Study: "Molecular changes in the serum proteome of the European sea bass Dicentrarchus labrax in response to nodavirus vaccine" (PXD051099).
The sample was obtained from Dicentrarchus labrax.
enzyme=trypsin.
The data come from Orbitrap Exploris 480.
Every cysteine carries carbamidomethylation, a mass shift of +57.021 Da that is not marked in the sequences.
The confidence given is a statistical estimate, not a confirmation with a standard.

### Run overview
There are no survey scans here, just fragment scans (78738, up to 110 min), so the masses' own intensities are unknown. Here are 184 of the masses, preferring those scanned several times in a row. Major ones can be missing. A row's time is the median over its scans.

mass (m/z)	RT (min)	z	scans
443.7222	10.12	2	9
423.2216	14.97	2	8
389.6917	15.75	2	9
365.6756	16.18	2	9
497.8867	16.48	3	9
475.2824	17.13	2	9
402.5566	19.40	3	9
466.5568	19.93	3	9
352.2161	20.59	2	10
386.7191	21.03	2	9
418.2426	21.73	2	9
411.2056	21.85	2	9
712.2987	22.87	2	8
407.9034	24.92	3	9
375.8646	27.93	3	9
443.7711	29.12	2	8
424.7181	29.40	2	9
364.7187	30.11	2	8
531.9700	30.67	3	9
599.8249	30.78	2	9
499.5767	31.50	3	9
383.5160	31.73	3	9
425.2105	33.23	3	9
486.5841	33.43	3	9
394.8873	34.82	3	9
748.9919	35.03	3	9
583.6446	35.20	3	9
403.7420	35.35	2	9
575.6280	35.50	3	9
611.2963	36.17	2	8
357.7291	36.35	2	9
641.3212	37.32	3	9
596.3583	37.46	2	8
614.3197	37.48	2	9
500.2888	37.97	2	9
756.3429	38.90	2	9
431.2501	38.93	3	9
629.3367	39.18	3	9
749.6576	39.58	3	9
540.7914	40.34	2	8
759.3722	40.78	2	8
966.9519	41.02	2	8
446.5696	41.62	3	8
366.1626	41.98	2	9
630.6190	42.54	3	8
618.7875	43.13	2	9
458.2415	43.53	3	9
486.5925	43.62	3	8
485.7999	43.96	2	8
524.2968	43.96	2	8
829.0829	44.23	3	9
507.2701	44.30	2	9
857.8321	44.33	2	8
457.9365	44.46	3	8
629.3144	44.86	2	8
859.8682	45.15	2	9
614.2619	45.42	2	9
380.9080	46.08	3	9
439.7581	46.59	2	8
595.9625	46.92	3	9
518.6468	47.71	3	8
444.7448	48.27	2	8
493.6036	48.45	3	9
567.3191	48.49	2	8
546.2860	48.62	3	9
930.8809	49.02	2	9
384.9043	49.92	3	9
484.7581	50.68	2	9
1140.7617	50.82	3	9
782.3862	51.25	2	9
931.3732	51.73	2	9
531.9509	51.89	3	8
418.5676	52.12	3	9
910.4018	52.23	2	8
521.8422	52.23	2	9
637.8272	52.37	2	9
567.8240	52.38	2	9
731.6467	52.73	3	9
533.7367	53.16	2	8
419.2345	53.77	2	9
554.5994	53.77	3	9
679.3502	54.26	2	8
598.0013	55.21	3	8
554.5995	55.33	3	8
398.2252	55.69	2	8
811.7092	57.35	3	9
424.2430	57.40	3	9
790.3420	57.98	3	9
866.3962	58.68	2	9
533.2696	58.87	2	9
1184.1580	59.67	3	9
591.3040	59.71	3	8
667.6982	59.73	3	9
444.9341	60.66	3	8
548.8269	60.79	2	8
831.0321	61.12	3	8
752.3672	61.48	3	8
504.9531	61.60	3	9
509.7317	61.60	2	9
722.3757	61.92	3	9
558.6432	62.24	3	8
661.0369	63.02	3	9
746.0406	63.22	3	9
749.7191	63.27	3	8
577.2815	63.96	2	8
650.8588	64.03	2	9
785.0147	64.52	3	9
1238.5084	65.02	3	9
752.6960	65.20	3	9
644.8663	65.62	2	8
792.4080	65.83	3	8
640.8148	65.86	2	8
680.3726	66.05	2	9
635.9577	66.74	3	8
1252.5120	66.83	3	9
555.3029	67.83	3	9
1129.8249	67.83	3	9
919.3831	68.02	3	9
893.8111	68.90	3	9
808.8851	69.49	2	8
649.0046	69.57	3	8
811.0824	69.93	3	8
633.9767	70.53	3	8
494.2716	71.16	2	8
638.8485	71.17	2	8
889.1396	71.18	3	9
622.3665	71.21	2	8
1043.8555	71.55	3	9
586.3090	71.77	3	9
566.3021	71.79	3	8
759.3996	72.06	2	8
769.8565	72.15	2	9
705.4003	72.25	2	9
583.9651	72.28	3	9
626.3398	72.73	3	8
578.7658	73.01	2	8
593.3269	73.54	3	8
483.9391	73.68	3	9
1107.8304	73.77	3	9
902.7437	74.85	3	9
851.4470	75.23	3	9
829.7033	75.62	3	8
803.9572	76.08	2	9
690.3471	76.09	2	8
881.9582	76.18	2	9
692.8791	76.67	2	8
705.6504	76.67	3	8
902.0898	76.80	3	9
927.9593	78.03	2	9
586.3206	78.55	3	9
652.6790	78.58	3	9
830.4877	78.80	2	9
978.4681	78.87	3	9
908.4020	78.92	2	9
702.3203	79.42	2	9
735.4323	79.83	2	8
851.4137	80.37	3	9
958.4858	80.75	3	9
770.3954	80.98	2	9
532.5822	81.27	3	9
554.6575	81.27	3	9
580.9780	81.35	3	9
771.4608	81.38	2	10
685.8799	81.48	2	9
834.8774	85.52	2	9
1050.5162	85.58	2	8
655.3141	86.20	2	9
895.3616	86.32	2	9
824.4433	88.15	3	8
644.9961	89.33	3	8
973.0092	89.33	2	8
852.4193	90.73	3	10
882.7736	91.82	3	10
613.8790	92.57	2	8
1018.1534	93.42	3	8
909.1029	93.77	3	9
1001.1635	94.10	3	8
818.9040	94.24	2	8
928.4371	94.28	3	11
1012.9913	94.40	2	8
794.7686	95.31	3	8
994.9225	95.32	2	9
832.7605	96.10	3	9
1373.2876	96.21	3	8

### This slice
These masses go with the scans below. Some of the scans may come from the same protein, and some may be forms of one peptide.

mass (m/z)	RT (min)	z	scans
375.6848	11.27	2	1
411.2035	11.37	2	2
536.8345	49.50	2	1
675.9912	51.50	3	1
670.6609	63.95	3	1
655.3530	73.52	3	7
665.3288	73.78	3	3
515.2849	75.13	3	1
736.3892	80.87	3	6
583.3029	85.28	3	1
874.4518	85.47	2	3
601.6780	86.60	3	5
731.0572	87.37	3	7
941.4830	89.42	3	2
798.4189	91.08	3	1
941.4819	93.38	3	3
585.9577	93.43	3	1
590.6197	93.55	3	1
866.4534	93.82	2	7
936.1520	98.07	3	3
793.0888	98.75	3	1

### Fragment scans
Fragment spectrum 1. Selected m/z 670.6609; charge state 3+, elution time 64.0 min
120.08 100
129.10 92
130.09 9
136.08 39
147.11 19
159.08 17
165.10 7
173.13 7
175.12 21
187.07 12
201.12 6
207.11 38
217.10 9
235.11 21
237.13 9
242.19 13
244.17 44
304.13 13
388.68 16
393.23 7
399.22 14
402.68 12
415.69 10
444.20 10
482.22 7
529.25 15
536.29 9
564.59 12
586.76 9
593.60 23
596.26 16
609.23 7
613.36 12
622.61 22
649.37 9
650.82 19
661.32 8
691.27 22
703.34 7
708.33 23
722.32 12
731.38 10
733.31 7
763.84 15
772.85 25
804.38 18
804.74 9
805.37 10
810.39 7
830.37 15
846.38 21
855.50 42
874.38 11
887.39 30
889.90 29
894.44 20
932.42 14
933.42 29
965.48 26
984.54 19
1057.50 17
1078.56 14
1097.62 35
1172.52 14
Peptide matches:
#1 DADKM[+15.9949]NLQIAYNMEIPK | secure
From: Vitellogenin domain-containing protein (apobb.1, A0A8C4GX89)
Peak labels: 147.11 -> y1, 244.17 -> y2, 731.38 -> y6, 894.44 -> y7, 965.48 -> y8, 1078.56 -> y9, 187.07 -> b2, 691.27 -> b6, 402.68 -> b7++, 932.42 -> b8, 129.10 -> y1-H2O, 130.09 -> y1-NH3, 159.08 -> a2, 136.08 -> imm Y

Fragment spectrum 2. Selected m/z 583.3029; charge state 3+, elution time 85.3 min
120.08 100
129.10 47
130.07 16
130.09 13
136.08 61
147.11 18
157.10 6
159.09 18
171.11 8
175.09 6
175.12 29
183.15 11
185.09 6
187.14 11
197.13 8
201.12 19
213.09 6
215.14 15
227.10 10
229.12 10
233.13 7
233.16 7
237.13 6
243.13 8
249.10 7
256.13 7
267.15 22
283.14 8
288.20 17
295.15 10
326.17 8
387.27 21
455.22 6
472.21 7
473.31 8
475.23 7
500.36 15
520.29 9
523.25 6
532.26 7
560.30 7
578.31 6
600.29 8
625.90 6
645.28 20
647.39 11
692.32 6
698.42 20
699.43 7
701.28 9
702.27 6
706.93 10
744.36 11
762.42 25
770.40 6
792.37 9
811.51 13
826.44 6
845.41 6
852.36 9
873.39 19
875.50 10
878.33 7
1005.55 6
Peptide matches:
#1 YPSAPEVELDM[+15.9949]LVIR | secure
From: Vitellogenin domain-containing protein (apobb.1, A0A8C4GX89)
Peak labels: 175.12 -> y1, 288.20 -> y2, 387.27 -> y3, 500.36 -> y4, 647.39 -> y5, 762.42 -> y6, 875.50 -> y7, 645.28 -> b6, 744.36 -> b7, 873.39 -> b8, 698.42 -> y6-CH4SO, 233.13 -> a2, 845.41 -> a8, 256.13 -> PSA internal, 326.17 -> PEV internal, 455.22 -> PEVE internal, 136.08 -> imm Y

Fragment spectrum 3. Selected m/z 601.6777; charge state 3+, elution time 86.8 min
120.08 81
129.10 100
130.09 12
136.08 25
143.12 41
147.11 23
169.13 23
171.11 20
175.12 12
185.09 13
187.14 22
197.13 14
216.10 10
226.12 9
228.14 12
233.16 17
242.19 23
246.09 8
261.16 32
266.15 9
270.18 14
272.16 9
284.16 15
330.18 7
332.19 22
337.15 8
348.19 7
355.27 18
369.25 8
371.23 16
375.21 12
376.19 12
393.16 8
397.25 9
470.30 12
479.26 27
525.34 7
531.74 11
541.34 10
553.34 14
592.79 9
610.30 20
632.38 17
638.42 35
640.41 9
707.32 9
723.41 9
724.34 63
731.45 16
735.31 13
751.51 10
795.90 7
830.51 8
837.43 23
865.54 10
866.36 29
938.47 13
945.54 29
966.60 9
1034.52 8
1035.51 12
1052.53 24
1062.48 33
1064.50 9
Peptide matches:
#1 LKLPSVINTLNMFANK | secure
From: Vitellogenin domain-containing protein (apobb.1, A0A8C4GX89)
Peak labels: 147.11 -> y1, 261.16 -> y2, 332.19 -> y3, 479.26 -> y4, 610.30 -> y5, 724.34 -> y6, 837.43 -> y7, 938.47 -> y8, 1052.53 -> y9, 242.19 -> b2, 355.27 -> b3, 270.18 -> b5++, 638.42 -> b6, 751.51 -> b7, 865.54 -> b8, 966.60 -> b9, 129.10 -> y1-H2O, 130.09 -> y1-NH3, 707.32 -> y6-NH3, 1034.52 -> y9-H2O, 1035.51 -> y9-NH3, 169.13 -> b3-H2O++, 185.09 -> PS internal, 216.10 -> NT internal, 228.14 -> IN internal, 246.09 -> NM internal, 266.15 -> PSV-H2O internal, 284.16 -> PSV internal, 393.16 -> NMF internal, 397.25 -> LPSV internal, 120.08 -> imm F
Likely interfering peptide: GIVSALVVPVMEEESNK [z=3] - 171.11 -> b2, 348.19 -> y3, 541.34 -> b6, 640.41 -> b7, 735.31 -> y6, 866.36 -> y7, 1062.48 -> y9

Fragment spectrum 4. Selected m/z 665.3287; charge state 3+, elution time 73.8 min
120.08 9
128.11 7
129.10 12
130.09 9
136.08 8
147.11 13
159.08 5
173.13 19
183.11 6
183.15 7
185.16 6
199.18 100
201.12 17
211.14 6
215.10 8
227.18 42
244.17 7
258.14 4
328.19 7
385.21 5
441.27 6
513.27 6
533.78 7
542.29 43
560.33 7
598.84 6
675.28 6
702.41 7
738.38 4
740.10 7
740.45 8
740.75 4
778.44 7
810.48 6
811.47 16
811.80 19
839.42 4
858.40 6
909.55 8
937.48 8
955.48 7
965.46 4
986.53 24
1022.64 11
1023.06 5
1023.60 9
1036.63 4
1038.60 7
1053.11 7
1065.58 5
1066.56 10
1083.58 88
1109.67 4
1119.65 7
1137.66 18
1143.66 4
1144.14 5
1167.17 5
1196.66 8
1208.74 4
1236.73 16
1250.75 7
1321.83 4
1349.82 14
Against scan 1, the neutral mass is about 16.00 Da lighter. Shared peaks include that scan's y1, y2 and y8. Shifted by that mass: scan 1's b6 to 675.28.
Peptide matches:
#1 DADKMNLQIAYNMEIPK | probable
From: Vitellogenin domain-containing protein (apobb.1, A0A8C4GX89)
Peak labels: 147.11 -> y1, 244.17 -> y2, 965.46 -> y8, 675.28 -> b6, 129.10 -> y1-H2O, 130.09 -> y1-NH3, 159.08 -> a2, 136.08 -> imm Y

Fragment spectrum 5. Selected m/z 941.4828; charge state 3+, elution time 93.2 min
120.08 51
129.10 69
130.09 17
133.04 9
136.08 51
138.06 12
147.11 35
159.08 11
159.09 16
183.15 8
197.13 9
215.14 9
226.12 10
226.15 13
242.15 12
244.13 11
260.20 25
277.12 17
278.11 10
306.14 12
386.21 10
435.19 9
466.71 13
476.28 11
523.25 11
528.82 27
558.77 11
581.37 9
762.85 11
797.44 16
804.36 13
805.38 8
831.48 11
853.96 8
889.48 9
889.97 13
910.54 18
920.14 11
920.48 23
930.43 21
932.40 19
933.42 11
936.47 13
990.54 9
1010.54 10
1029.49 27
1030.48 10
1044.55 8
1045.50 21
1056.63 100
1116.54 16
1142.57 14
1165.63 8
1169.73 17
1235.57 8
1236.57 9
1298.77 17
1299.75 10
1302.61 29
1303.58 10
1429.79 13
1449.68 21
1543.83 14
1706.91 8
Relative to scan 1, this peptide measures about 812.47 Da heavier. The peaks in common include scan 1's b8 and y1. Shifted by that mass: that scan's y2 to 1056.63 (y9 here), y6 to 1543.83 (y13 here), y7 to 1706.91 (y14 here).
Peptide matches:
#1 DADKM[+15.9949]NLQIAYNMEIPKEILSELK | secure
From: Vitellogenin domain-containing protein (apobb.1, A0A8C4GX89)
Peak labels: 147.11 -> y1, 260.20 -> y2, 476.28 -> y4, 831.48 -> y7, 1056.63 -> y9, 528.82 -> y9++, 1169.73 -> y10, 1298.77 -> y11, 1429.79 -> y12, 1543.83 -> y13, 1706.91 -> y14, 853.96 -> y14++, 889.48 -> y15++, 804.36 -> b7, 932.40 -> b8, 466.71 -> b8++, 1045.50 -> b9, 523.25 -> b9++, 1116.54 -> b10, 558.77 -> b10++, 762.85 -> b13++, 129.10 -> y1-H2O, 130.09 -> y1-NH3, 159.08 -> a2, 226.15 -> PK internal, 242.15 -> LQ internal, 244.13 -> DK internal, 278.11 -> YN internal, 581.37 -> PKEIL internal, 136.08 -> imm Y, 889.97 -> y15++ isotope
Likely interfering peptide: SAFEFCIVNYEDYVK [z=2] - 306.14 -> b3, 435.19 -> b4, 930.43 -> y7, 1029.49 -> y8, 1142.57 -> y9, 1302.61 -> y10, 1449.68 -> y11

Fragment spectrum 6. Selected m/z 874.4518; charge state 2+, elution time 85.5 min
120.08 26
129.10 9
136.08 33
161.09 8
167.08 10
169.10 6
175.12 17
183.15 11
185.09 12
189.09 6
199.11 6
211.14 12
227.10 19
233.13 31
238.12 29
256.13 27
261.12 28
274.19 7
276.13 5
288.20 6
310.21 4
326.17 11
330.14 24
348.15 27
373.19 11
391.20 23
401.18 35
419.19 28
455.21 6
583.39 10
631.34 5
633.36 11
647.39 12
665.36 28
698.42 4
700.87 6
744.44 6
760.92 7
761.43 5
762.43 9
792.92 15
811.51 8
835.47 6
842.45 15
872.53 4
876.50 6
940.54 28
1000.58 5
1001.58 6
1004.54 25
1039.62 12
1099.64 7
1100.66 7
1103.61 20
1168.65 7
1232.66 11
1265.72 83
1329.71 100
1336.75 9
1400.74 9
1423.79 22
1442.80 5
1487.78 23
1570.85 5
The same neutral mass as scan 2, in a different charge state and at about the same time. Recurring here: that scan's y1, y2 and y5.
Peptide matches:
#1 YPSAPEVELDM[+15.9949]LVIR | secure
From: Vitellogenin domain-containing protein (apobb.1, A0A8C4GX89)
Peak labels: 175.12 -> y1, 288.20 -> y2, 647.39 -> y5, 1004.54 -> y8, 1103.61 -> y9, 1232.66 -> y10, 1329.71 -> y11, 665.36 -> y11++, 1400.74 -> y12, 700.87 -> y12++, 1487.78 -> y13, 792.92 -> y14++, 261.12 -> b2, 348.15 -> b3, 419.19 -> b4, 583.39 -> y5-CH4SO, 811.51 -> y7-CH4SO, 940.54 -> y8-CH4SO, 1039.62 -> y9-CH4SO, 1168.65 -> y10-CH4SO, 633.36 -> y11-CH4SO++, 1336.75 -> y12-CH4SO, 760.92 -> y14-CH4SO++, 330.14 -> b3-H2O, 401.18 -> b4-H2O, 233.13 -> a2, 391.20 -> a4, 842.45 -> p-CH4SO++, 167.08 -> PS-H2O internal, 169.10 -> AP internal, 185.09 -> PS internal, 199.11 -> PE-CO internal, 227.10 -> PE internal, 238.12 -> PSA-H2O internal, 256.13 -> PSA internal, 326.17 -> PEV internal, 455.21 -> PEVE internal, 136.08 -> imm Y

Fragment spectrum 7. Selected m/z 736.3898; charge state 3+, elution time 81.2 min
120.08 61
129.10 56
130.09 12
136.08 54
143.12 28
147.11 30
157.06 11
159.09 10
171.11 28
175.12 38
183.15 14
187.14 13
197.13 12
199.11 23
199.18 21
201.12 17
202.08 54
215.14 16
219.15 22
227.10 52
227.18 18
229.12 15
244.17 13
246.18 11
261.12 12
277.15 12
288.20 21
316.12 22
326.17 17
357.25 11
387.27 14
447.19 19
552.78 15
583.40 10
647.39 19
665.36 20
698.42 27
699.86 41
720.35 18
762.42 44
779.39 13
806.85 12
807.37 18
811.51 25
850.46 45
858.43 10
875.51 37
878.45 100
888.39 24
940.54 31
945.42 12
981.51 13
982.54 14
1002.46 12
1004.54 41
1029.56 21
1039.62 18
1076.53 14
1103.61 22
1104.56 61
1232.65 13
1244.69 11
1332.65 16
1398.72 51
Against scan 6, this peptide measures about 459.26 Da heavier. The peaks in common include scan 6's y1, y2, y5, y8, y9, y10 and y11++. Moved by the same mass: scan 6's b4 to 878.45 (b8 here).
Peptide matches:
#1 VFGRYPSAPEVELDM[+15.9949]LVIR | secure
From: Vitellogenin domain-containing protein (apobb.1, A0A8C4GX89)
Peak labels: 175.12 -> y1, 288.20 -> y2, 387.27 -> y3, 647.39 -> y5, 762.42 -> y6, 875.51 -> y7, 1004.54 -> y8, 1103.61 -> y9, 1232.65 -> y10, 665.36 -> y11++, 878.45 -> b8, 1104.56 -> b10, 552.78 -> b10++, 1332.65 -> b12, 583.40 -> y5-CH4SO, 698.42 -> y6-CH4SO, 811.51 -> y7-CH4SO, 940.54 -> y8-CH4SO, 1039.62 -> y9-CH4SO, 219.15 -> a2, 850.46 -> a8, 326.17 -> PEV internal, 120.08 -> imm F, 136.08 -> imm Y

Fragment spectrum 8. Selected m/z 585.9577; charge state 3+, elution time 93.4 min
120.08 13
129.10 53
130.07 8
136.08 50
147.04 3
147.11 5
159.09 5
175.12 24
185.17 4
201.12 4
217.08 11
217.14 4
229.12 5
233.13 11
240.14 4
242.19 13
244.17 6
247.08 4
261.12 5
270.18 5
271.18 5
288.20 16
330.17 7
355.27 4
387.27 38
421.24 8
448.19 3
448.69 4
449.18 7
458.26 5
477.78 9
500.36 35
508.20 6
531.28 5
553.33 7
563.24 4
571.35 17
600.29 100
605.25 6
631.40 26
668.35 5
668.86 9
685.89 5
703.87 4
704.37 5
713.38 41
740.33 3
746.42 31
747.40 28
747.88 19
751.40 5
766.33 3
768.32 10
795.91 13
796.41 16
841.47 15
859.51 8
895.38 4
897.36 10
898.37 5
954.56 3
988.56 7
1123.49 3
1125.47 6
Compared with scan 6, this peptide measures about 7.96 Da heavier. The peaks in common include scan 6's b2, y1 and y2.
Peptide matches:
#1 YPSAPEVELDMLVIR plus an aluminium ion in place of three protons (+23.958 Da), site not determined | probable
From: Vitellogenin domain-containing protein (apobb.1, A0A8C4GX89)
Peak labels: 175.12 -> y1, 288.20 -> y2, 387.27 -> y3, 500.36 -> y4, 631.40 -> y5, 746.42 -> y6, 859.51 -> y7, 988.56 -> y8, 261.12 -> b2, 768.32 -> b7, 897.36 -> b8, 1125.47 -> b10, 271.18 -> y2-NH3, 233.13 -> a2, 136.08 -> imm Y

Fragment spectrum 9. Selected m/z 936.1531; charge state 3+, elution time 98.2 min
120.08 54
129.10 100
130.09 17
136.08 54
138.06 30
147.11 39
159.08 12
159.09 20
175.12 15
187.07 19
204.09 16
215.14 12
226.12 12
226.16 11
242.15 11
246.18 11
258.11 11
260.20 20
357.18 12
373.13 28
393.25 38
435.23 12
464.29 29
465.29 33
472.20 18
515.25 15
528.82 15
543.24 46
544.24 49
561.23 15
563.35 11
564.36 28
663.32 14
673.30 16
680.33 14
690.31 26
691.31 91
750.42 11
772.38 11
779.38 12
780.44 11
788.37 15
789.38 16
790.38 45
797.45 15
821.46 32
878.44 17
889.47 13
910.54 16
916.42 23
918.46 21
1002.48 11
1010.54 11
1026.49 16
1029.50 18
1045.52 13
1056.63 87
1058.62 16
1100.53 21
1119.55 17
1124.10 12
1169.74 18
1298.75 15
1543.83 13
Compared with scan 5, this peptide measures about 15.99 Da lighter. The peaks in common include that scan's y1, y2, y9, y9++, y11, y13 and y15++. Shifted by that mass, divided by the ion's charge: that scan's b7 to 788.37, b8 to 916.42, b9 to 1029.50, b9++ to 515.25, b10 to 1100.53.
Peptide matches:
#1 DADKMNLQIAYNMEIPKEILSELK | probable
From: Vitellogenin domain-containing protein (apobb.1, A0A8C4GX89)
Peak labels: 147.11 -> y1, 260.20 -> y2, 1056.63 -> y9, 528.82 -> y9++, 1298.75 -> y11, 1543.83 -> y13, 889.47 -> y15++, 187.07 -> b2, 561.23 -> b5, 788.37 -> b7, 916.42 -> b8, 1029.50 -> b9, 515.25 -> b9++, 1100.53 -> b10, 129.10 -> y1-H2O, 130.09 -> y1-NH3, 680.33 -> b12-H2O++, 159.08 -> a2, 136.08 -> imm Y

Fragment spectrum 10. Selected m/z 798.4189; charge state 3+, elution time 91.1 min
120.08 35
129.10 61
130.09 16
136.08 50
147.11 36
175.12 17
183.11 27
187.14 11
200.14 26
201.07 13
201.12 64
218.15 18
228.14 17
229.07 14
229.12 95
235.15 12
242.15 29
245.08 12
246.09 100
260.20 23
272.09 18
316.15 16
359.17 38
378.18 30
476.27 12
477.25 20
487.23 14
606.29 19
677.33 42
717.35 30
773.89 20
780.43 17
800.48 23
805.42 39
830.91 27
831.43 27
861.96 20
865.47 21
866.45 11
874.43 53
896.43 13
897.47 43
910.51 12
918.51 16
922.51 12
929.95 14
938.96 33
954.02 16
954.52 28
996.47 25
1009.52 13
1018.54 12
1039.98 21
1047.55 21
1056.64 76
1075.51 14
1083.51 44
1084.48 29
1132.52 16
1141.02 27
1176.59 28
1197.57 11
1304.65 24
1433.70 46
Compared with scan 5, the neutral mass is about 429.19 Da lighter. Recurring here: scan 5's y1, y2, y4 and y9.
Peptide matches:
#1 MNLQIAYNM[+15.9949]EIPKEILSELK | secure
From: Vitellogenin domain-containing protein (apobb.1, A0A8C4GX89)
Peak labels: 147.11 -> y1, 260.20 -> y2, 476.27 -> y4, 1056.64 -> y9, 780.43 -> y13++, 861.96 -> y14++, 897.47 -> y15++, 954.02 -> y16++, 246.09 -> b2, 359.17 -> b3, 487.23 -> b4, 129.10 -> y1-H2O, 130.09 -> y1-NH3, 1009.52 -> y17-NH3++, 229.07 -> b2-NH3, 136.08 -> imm Y, 954.52 -> y16++ isotope
Likely interfering peptide: IDSSDESNIEQEEIKAEVCAK [z=3] - 218.15 -> y2, 229.12 -> b2, 316.15 -> b3, 378.18 -> y3, 477.25 -> y4, 677.33 -> y6, 805.42 -> y7, 918.51 -> y8, 1047.55 -> y9, 1176.59 -> y10, 1304.65 -> y11, 1433.70 -> y12

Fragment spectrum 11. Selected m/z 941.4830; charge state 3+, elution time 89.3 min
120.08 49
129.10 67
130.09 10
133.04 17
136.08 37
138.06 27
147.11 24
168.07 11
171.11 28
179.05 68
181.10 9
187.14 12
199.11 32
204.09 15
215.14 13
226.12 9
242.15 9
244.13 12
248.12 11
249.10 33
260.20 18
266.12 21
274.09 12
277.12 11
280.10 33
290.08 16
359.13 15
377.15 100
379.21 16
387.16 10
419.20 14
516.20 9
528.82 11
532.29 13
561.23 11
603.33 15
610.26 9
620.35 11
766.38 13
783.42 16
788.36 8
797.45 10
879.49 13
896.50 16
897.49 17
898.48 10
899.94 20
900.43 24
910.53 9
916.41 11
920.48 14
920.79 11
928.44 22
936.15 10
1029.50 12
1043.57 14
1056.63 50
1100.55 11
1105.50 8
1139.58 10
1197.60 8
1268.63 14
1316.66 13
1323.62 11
The same precursor as scan 5, but 4 min earlier. A modification may sit on another residue here, which would move the fragments between the two sites. Recurring here: scan 5's y1, y2, y9 and y9++.
Peptide matches:
#1 DADKMNLQIAYNM[+15.9949]EIPKEILSELK | probable
From: Vitellogenin domain-containing protein (apobb.1, A0A8C4GX89)
Peak labels: 147.11 -> y1, 260.20 -> y2, 1056.63 -> y9, 528.82 -> y9++, 897.49 -> y15++, 561.23 -> b5, 788.36 -> b7, 916.41 -> b8, 1029.50 -> b9, 1100.55 -> b10, 129.10 -> y1-H2O, 130.09 -> y1-NH3, 136.08 -> imm Y

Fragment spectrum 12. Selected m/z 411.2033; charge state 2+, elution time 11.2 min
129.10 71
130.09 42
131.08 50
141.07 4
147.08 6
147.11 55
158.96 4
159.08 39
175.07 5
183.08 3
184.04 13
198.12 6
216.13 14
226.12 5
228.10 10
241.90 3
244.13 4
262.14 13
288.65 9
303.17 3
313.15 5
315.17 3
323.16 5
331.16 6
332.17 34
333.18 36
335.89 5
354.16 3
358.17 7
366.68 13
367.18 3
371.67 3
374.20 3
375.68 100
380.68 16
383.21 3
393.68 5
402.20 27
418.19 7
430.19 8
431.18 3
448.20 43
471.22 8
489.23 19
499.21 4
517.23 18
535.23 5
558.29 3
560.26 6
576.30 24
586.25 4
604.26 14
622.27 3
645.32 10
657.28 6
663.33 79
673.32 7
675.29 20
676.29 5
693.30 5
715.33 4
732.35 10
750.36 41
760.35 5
Peptide matches:
#1 ASSKDADK | secure
From: Vitellogenin domain-containing protein (apobb.1, A0A8C4GX89)
Peak labels: 147.11 -> y1, 262.14 -> y2, 333.18 -> y3, 448.20 -> y4, 576.30 -> y5, 288.65 -> y5++, 663.33 -> y6, 332.17 -> y6++, 750.36 -> y7, 375.68 -> y7++, 159.08 -> b2, 374.20 -> b4, 489.23 -> b5, 560.26 -> b6, 675.29 -> b7, 129.10 -> y1-H2O, 130.09 -> y1-NH3, 244.13 -> y2-H2O, 315.17 -> y3-H2O, 430.19 -> y4-H2O, 558.29 -> y5-H2O, 645.32 -> y6-H2O, 323.16 -> y6-H2O++, 732.35 -> y7-H2O, 366.68 -> y7-H2O++, 141.07 -> b2-H2O, 228.10 -> b3-H2O, 471.22 -> b5-H2O, 657.28 -> b7-H2O, 131.08 -> a2, 402.20 -> p-H2O++, 147.08 -> SS-CO internal, 175.07 -> SS internal, 198.12 -> SK-H2O internal, 216.13 -> SK internal, 303.17 -> SSK internal, 331.16 -> SKD internal, 418.19 -> SSKD internal

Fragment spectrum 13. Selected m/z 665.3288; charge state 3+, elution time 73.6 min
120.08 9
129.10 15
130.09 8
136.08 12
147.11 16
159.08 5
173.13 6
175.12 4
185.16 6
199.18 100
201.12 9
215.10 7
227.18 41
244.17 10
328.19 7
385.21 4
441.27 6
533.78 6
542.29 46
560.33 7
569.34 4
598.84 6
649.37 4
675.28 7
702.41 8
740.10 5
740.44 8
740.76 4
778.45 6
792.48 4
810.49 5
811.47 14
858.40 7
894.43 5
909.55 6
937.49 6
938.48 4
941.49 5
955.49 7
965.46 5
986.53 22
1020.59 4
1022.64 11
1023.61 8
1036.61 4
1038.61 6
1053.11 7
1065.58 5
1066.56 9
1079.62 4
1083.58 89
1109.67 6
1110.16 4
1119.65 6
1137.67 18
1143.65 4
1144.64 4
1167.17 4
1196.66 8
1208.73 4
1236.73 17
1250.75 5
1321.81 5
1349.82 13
The same precursor as scan 4 and at about the same time. Recurring here: that scan's b6, y1, y2 and y8.
Peptide matches:
#1 DADKMNLQIAYNMEIPK | probable
From: Vitellogenin domain-containing protein (apobb.1, A0A8C4GX89)
Peak labels: 147.11 -> y1, 244.17 -> y2, 894.43 -> y7, 965.46 -> y8, 675.28 -> b6, 129.10 -> y1-H2O, 130.09 -> y1-NH3, 159.08 -> a2, 136.08 -> imm Y

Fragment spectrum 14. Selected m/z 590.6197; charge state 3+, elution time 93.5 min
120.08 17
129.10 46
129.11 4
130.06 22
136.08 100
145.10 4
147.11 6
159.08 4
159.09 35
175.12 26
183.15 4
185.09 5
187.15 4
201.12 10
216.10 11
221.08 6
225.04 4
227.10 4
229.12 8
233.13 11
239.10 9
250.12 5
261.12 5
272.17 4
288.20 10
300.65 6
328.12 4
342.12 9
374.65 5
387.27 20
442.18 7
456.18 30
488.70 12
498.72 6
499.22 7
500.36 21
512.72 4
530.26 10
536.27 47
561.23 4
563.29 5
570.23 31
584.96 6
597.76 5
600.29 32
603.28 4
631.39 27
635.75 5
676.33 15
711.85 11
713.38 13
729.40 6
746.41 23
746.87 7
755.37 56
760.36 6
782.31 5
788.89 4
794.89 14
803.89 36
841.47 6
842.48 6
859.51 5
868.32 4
Relative to scan 8, this peptide measures about 13.99 Da heavier. Shared peaks include scan 8's b2, y1, y2, y3, y4, y5 and y7. Moved by the same mass: that scan's b7 to 782.31.
Peptide matches:
#1 YPSAPEVELDMLVIR with a calcium ion in place of two protons (+37.947 Da) (unlocalised) | probable
From: Vitellogenin domain-containing protein (apobb.1, A0A8C4GX89)
Peak labels: 175.12 -> y1, 288.20 -> y2, 387.27 -> y3, 500.36 -> y4, 631.39 -> y5, 859.51 -> y7, 676.33 -> y11++, 711.85 -> y12++, 755.37 -> y13++, 803.89 -> y14++, 536.27 -> y14+++, 261.12 -> b2, 782.31 -> b7, 729.40 -> y6-NH3, 842.48 -> y7-NH3, 794.89 -> y14-H2O++, 233.13 -> a2, 159.08 -> SA internal, 185.09 -> PS internal, 201.12 -> VE-CO internal, 229.12 -> VE internal, 129.11 -> imm R, 136.08 -> imm Y

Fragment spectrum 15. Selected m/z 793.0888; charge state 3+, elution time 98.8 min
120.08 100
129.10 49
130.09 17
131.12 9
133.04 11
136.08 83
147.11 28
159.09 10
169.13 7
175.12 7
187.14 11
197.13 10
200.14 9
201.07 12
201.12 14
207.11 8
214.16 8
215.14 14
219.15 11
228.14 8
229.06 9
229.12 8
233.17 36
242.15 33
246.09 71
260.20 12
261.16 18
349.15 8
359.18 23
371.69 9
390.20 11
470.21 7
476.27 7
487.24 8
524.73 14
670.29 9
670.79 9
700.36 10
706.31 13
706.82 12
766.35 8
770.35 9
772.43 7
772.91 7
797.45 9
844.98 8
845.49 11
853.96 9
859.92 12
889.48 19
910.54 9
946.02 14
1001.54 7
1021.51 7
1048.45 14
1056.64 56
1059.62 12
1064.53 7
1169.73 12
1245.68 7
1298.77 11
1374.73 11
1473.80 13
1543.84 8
Relative to scan 10, this peptide measures about 15.99 Da lighter. Recurring here: scan 10's b2, b3, b4, y1, y2, y4 and y9. Shifted by that mass, divided by the ion's charge: scan 10's y13++ to 772.43, y14++ to 853.96, y15++ to 889.48, y16++ to 946.02.
Peptide matches:
#1 MNLQIAYNMEIPKEILSELK | secure
From: Vitellogenin domain-containing protein (apobb.1, A0A8C4GX89)
Peak labels: 147.11 -> y1, 260.20 -> y2, 476.27 -> y4, 1056.64 -> y9, 1169.73 -> y10, 1298.77 -> y11, 1543.84 -> y13, 772.43 -> y13++, 853.96 -> y14++, 889.48 -> y15++, 946.02 -> y16++, 246.09 -> b2, 359.18 -> b3, 487.24 -> b4, 129.10 -> y1-H2O, 130.09 -> y1-NH3, 1001.54 -> y17-NH3++, 229.06 -> b2-NH3, 470.21 -> b4-NH3, 349.15 -> AYN internal, 136.08 -> imm Y
Likely interfering peptide: FIEVSITIVEDATISDKINLR [z=3] - 175.12 -> y1, 261.16 -> b2, 390.20 -> b3, 845.49 -> y7, 1059.62 -> y9, 1245.68 -> y11, 1374.73 -> y12, 1473.80 -> y13

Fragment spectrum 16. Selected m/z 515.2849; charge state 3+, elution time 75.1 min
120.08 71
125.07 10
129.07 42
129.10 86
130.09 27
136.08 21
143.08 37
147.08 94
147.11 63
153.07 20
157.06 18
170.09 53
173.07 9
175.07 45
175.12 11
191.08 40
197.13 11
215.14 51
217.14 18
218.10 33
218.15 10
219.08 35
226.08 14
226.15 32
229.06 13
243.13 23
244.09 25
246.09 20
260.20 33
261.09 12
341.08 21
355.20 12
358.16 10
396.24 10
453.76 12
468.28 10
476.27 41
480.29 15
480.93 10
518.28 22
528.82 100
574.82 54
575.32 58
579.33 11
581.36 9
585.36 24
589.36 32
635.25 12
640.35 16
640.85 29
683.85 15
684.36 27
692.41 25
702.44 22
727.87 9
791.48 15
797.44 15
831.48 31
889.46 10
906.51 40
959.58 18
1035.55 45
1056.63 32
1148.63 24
Relative to scan 15, the neutral mass is about 833.41 Da lighter. Recurring here: that scan's y1, y2, y4 and y9.
Peptide matches:
#1 NMEIPKEILSELK | secure
From: Vitellogenin domain-containing protein (apobb.1, A0A8C4GX89)
Peak labels: 147.11 -> y1, 260.20 -> y2, 476.27 -> y4, 589.36 -> y5, 702.44 -> y6, 831.48 -> y7, 959.58 -> y8, 480.29 -> y8++, 1056.63 -> y9, 528.82 -> y9++, 585.36 -> y10++, 246.09 -> b2, 129.10 -> y1-H2O, 130.09 -> y1-NH3, 229.06 -> b2-NH3, 218.10 -> a2, 355.20 -> PKE internal, 468.28 -> EIPK internal

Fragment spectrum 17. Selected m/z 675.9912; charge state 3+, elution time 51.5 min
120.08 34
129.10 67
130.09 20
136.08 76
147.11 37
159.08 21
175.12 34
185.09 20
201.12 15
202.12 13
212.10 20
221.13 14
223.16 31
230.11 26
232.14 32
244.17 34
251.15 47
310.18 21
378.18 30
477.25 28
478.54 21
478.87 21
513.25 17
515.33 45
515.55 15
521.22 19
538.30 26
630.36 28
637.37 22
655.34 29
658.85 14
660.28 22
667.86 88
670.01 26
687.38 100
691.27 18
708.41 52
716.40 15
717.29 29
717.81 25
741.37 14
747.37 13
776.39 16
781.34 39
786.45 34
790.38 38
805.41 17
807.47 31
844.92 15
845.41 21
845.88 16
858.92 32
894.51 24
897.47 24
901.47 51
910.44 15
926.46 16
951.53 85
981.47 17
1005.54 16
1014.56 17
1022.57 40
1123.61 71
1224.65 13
Relative to scan 1, the neutral mass is about 15.99 Da heavier. The peaks in common include that scan's b6, y1 and y2. Moved by the same mass: scan 1's y6 to 747.37, y7 to 910.44, y8 to 981.47.
Peptide matches:
#1 DADKM[+15.9949]NLQIAYNM[+15.9949]EIPK | probable
From: Vitellogenin domain-containing protein (apobb.1, A0A8C4GX89)
Peak labels: 147.11 -> y1, 244.17 -> y2, 747.37 -> y6, 910.44 -> y7, 981.47 -> y8, 691.27 -> b6, 129.10 -> y1-H2O, 130.09 -> y1-NH3, 790.38 -> y13-NH3++, 159.08 -> a2, 136.08 -> imm Y
Likely interfering peptide: QTTAGSVAVYLSR [z=2] - 175.12 -> y1, 230.11 -> b2, 538.30 -> y4, 637.37 -> y5, 708.41 -> y6, 807.47 -> y7, 894.51 -> y8, 951.53 -> y9, 1022.57 -> y10, 1123.61 -> y11, 1224.65 -> y12

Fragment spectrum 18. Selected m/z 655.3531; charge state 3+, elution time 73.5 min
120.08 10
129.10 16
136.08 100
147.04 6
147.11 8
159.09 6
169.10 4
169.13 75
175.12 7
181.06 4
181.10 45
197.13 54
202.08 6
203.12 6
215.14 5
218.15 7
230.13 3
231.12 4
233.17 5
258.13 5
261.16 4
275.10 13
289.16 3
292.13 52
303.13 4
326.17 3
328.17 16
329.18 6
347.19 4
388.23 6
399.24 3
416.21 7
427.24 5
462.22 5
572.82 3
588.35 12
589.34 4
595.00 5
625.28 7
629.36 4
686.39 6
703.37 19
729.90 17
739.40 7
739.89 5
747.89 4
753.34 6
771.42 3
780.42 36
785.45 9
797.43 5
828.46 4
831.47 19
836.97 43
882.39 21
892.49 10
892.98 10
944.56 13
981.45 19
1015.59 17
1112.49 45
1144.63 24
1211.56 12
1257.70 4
Peptide matches:
#1 YQITSNIEALKDSIVNR | secure
From: Vitellogenin domain-containing protein (apobb.1, A0A8C4GX89)
Peak labels: 175.12 -> y1, 289.16 -> y2, 388.23 -> y3, 588.35 -> y5, 703.37 -> y6, 831.47 -> y7, 944.56 -> y8, 1015.59 -> y9, 1144.63 -> y10, 572.82 -> y10++, 629.36 -> y11++, 686.39 -> y12++, 729.90 -> y13++, 780.42 -> y14++, 836.97 -> y15++, 292.13 -> b2, 771.42 -> y14-H2O++, 892.49 -> y16-NH3++, 275.10 -> b2-NH3, 197.13 -> IT-H2O internal, 202.08 -> SN internal, 215.14 -> IT internal, 303.13 -> TSN internal, 416.21 -> ITSN internal, 136.08 -> imm Y

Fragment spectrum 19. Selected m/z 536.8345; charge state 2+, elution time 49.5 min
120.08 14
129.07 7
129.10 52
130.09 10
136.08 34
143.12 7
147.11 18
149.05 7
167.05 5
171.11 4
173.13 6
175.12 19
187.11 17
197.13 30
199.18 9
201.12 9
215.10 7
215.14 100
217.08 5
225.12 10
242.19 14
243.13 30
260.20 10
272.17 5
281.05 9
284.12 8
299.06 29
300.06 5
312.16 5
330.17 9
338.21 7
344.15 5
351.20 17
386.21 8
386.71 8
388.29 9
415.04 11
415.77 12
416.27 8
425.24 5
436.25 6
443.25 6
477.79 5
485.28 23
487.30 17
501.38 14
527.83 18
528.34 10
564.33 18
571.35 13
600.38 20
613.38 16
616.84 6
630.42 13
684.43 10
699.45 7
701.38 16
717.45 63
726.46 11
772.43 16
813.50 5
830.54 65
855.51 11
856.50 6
Peptide matches:
#1 EILSELKLK | secure
From: Vitellogenin domain-containing protein (apobb.1, A0A8C4GX89)
Peak labels: 147.11 -> y1, 260.20 -> y2, 388.29 -> y3, 501.38 -> y4, 630.42 -> y5, 717.45 -> y6, 830.54 -> y7, 415.77 -> y7++, 243.13 -> b2, 443.25 -> b4, 129.10 -> y1-H2O, 130.09 -> y1-NH3, 242.19 -> y2-H2O, 813.50 -> y7-NH3, 225.12 -> b2-H2O, 338.21 -> b3-H2O, 425.24 -> b4-H2O, 215.14 -> a2, 527.83 -> p-H2O++, 173.13 -> LS-CO internal, 201.12 -> LS internal, 217.08 -> SE internal, 312.16 -> LSE-H2O internal, 330.17 -> LSE internal

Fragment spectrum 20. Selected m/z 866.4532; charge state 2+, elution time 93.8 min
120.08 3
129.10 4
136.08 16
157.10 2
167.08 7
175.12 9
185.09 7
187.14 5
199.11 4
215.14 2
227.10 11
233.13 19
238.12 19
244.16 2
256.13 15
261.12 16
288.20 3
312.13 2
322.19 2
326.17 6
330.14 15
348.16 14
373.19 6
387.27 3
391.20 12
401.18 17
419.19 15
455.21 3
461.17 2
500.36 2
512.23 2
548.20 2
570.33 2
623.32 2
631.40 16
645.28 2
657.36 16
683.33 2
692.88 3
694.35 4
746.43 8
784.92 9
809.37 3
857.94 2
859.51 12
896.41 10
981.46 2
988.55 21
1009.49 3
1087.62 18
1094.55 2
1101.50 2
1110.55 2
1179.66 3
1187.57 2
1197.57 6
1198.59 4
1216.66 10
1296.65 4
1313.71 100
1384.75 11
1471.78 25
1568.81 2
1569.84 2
Compared with scan 2, the neutral mass is about 16.00 Da lighter. Recurring here: that scan's b6, y1, y2, y3 and y4. Moved by the same mass: that scan's y5 to 631.40, y6 to 746.43, y7 to 859.51.
Peptide matches:
#1 YPSAPEVELDMLVIR | secure
From: Vitellogenin domain-containing protein (apobb.1, A0A8C4GX89)
Peak labels: 175.12 -> y1, 288.20 -> y2, 387.27 -> y3, 500.36 -> y4, 631.40 -> y5, 746.43 -> y6, 859.51 -> y7, 988.55 -> y8, 1087.62 -> y9, 1216.66 -> y10, 1313.71 -> y11, 657.36 -> y11++, 1384.75 -> y12, 692.88 -> y12++, 1471.78 -> y13, 784.92 -> y14++, 261.12 -> b2, 348.16 -> b3, 419.19 -> b4, 645.28 -> b6, 1101.50 -> b10, 330.14 -> b3-H2O, 401.18 -> b4-H2O, 233.13 -> a2, 391.20 -> a4, 857.94 -> p-NH3++, 157.10 -> PS-CO internal, 167.08 -> PS-H2O internal, 185.09 -> PS internal, 199.11 -> PE-CO internal, 227.10 -> PE internal, 238.12 -> PSA-H2O internal, 256.13 -> PSA internal, 326.17 -> PEV internal, 455.21 -> PEVE internal, 683.33 -> PEVELD internal, 136.08 -> imm Y
Likely interfering peptide: TLQGAVSPM[+15.9949]TDSVVSTISDATAEFR [z=3] - 215.14 -> b2, 322.19 -> y2, 570.33 -> b6, 623.32 -> y5, 694.35 -> y6, 809.37 -> y7, 896.41 -> y8, 1009.49 -> y9, 1110.55 -> y10, 1197.57 -> y11, 1296.65 -> y12

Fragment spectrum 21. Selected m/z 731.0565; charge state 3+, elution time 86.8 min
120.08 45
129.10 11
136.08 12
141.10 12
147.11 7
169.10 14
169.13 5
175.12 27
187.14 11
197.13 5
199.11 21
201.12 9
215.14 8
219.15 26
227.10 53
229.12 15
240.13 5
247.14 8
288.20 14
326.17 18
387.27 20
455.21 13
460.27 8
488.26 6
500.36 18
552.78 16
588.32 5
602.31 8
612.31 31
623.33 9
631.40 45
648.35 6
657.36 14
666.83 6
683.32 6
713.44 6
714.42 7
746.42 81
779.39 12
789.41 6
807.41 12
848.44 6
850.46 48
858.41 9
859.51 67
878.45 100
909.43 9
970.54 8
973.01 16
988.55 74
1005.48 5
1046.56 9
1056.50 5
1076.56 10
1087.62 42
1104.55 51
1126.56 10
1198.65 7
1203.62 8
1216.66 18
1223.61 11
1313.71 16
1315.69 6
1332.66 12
Against scan 7, the neutral mass is about 16.00 Da lighter. Shared peaks include that scan's b8, b10, b10++, b12, y1, y2 and y3. Moved by the same mass: scan 7's y5 to 631.40, y6 to 746.42, y7 to 859.51, y8 to 988.55, y9 to 1087.62.
Peptide matches:
#1 VFGRYPSAPEVELDMLVIR | secure
From: Vitellogenin domain-containing protein (apobb.1, A0A8C4GX89)
Peak labels: 175.12 -> y1, 288.20 -> y2, 387.27 -> y3, 500.36 -> y4, 631.40 -> y5, 746.42 -> y6, 859.51 -> y7, 988.55 -> y8, 1087.62 -> y9, 1216.66 -> y10, 1313.71 -> y11, 657.36 -> y11++, 973.01 -> y17++, 1046.56 -> y18++, 247.14 -> b2, 460.27 -> b4, 623.33 -> b5, 807.41 -> b7, 878.45 -> b8, 488.26 -> b9++, 1104.55 -> b10, 552.78 -> b10++, 1203.62 -> b11, 602.31 -> b11++, 1332.66 -> b12, 666.83 -> b12++, 970.54 -> y8-H2O, 1198.65 -> y10-H2O, 648.35 -> y11-H2O++, 789.41 -> b7-H2O, 219.15 -> a2, 850.46 -> a8, 1076.56 -> a10, 141.10 -> AP-CO internal, 169.10 -> AP internal, 199.11 -> PE-CO internal, 201.12 -> EV-CO internal, 227.10 -> PE internal, 229.12 -> EV internal, 326.17 -> PEV internal, 455.21 -> PEVE internal, 683.32 -> PEVELD internal, 120.08 -> imm F, 136.08 -> imm Y

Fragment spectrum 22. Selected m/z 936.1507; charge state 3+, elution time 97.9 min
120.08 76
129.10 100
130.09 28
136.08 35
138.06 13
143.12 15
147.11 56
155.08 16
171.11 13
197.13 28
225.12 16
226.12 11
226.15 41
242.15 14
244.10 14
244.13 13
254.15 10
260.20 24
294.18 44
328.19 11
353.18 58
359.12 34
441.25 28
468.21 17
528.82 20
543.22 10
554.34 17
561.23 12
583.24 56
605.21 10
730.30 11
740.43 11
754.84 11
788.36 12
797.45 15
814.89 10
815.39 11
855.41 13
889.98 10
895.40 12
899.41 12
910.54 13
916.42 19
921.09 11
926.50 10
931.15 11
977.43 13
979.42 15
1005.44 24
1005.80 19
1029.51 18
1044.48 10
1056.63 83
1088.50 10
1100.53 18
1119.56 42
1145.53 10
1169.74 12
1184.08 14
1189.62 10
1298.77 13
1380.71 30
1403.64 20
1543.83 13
The same precursor as scan 9 and at about the same time. Shared peaks include scan 9's b9, b10, y1, y2, y9, y9++, y11 and y13.
Peptide matches:
#1 DADKMNLQIAYNMEIPKEILSELK | probable
From: Vitellogenin domain-containing protein (apobb.1, A0A8C4GX89)
Peak labels: 147.11 -> y1, 260.20 -> y2, 1056.63 -> y9, 528.82 -> y9++, 1169.74 -> y10, 1298.77 -> y11, 1543.83 -> y13, 561.23 -> b5, 788.36 -> b7, 916.42 -> b8, 1029.51 -> b9, 1100.53 -> b10, 754.84 -> b13++, 129.10 -> y1-H2O, 130.09 -> y1-NH3, 543.22 -> b5-H2O, 1044.48 -> b18-NH3++, 136.08 -> imm Y

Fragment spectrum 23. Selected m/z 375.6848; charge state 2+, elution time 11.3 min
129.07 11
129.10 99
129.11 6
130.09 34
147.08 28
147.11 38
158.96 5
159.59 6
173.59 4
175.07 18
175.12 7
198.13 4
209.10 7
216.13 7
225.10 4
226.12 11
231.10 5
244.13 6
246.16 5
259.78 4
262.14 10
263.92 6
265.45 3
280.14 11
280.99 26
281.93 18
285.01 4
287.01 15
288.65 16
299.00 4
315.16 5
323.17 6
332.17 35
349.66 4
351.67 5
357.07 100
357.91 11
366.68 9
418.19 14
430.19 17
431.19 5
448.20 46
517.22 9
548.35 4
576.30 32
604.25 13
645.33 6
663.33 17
Relative to scan 12, the neutral mass is about 71.04 Da lighter. Recurring here: scan 12's y1, y2, y4, y5, y5++, y6 and y6++. Shifted by that mass: scan 12's b5 to 418.19 (b4 here), b7 to 604.25 (b6 here).
Peptide matches:
#1 SSKDADK | secure
From: Vitellogenin domain-containing protein (apobb.1, A0A8C4GX89)
Peak labels: 147.11 -> y1, 262.14 -> y2, 448.20 -> y4, 576.30 -> y5, 288.65 -> y5++, 663.33 -> y6, 332.17 -> y6++, 175.07 -> b2, 418.19 -> b4, 604.25 -> b6, 129.10 -> y1-H2O, 130.09 -> y1-NH3, 244.13 -> y2-H2O, 315.16 -> y3-H2O, 430.19 -> y4-H2O, 280.14 -> y5-NH3++, 323.17 -> y6-H2O++, 147.08 -> a2, 366.68 -> p-H2O++, 198.13 -> SK-H2O internal, 216.13 -> SK internal

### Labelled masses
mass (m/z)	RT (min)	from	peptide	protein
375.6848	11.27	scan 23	SSKDADK	apobb.1
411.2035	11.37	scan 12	ASSKDADK	apobb.1
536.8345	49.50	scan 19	EILSELKLK	apobb.1
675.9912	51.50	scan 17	DADKM[+15.9949]NLQIAYNM[+15.9949]EIPK	apobb.1
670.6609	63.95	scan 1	DADKM[+15.9949]NLQIAYNMEIPK	apobb.1
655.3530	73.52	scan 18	YQITSNIEALKDSIVNR	apobb.1
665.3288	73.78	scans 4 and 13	DADKMNLQIAYNMEIPK	apobb.1
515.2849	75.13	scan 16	NMEIPKEILSELK	apobb.1
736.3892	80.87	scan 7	VFGRYPSAPEVELDM[+15.9949]LVIR	apobb.1
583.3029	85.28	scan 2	YPSAPEVELDM[+15.9949]LVIR	apobb.1
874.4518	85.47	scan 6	YPSAPEVELDM[+15.9949]LVIR	apobb.1
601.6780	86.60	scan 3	LKLPSVINTLNMFANK	apobb.1
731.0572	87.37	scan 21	VFGRYPSAPEVELDMLVIR	apobb.1
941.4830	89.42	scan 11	DADKMNLQIAYNM[+15.9949]EIPKEILSELK	apobb.1
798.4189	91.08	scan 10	MNLQIAYNM[+15.9949]EIPKEILSELK	apobb.1
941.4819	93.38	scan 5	DADKM[+15.9949]NLQIAYNMEIPKEILSELK	apobb.1
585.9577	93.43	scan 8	YPSAPEVELDMLVIR + an aluminium ion in place of three protons (+23.958 Da) (site open)	apobb.1
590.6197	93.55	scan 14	YPSAPEVELDMLVIR with a calcium ion in place of two protons (+37.947 Da); the site is not settled	apobb.1
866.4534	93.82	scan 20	YPSAPEVELDMLVIR	apobb.1
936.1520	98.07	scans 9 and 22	DADKMNLQIAYNMEIPKEILSELK	apobb.1
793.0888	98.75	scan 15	MNLQIAYNMEIPKEILSELK	apobb.1

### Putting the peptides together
- Scans 1, 2, 3, 4, 5, 6, 7, 8, 9, 10, 11, 12, 13, 14, 15, 16, 17, 18, 19, 20, 21, 22 and 23: 11 peptides of Vitellogenin domain-containing protein (apobb.1, A0A8C4GX89). These scans cover residues 3471-3550 of its 3807 residues.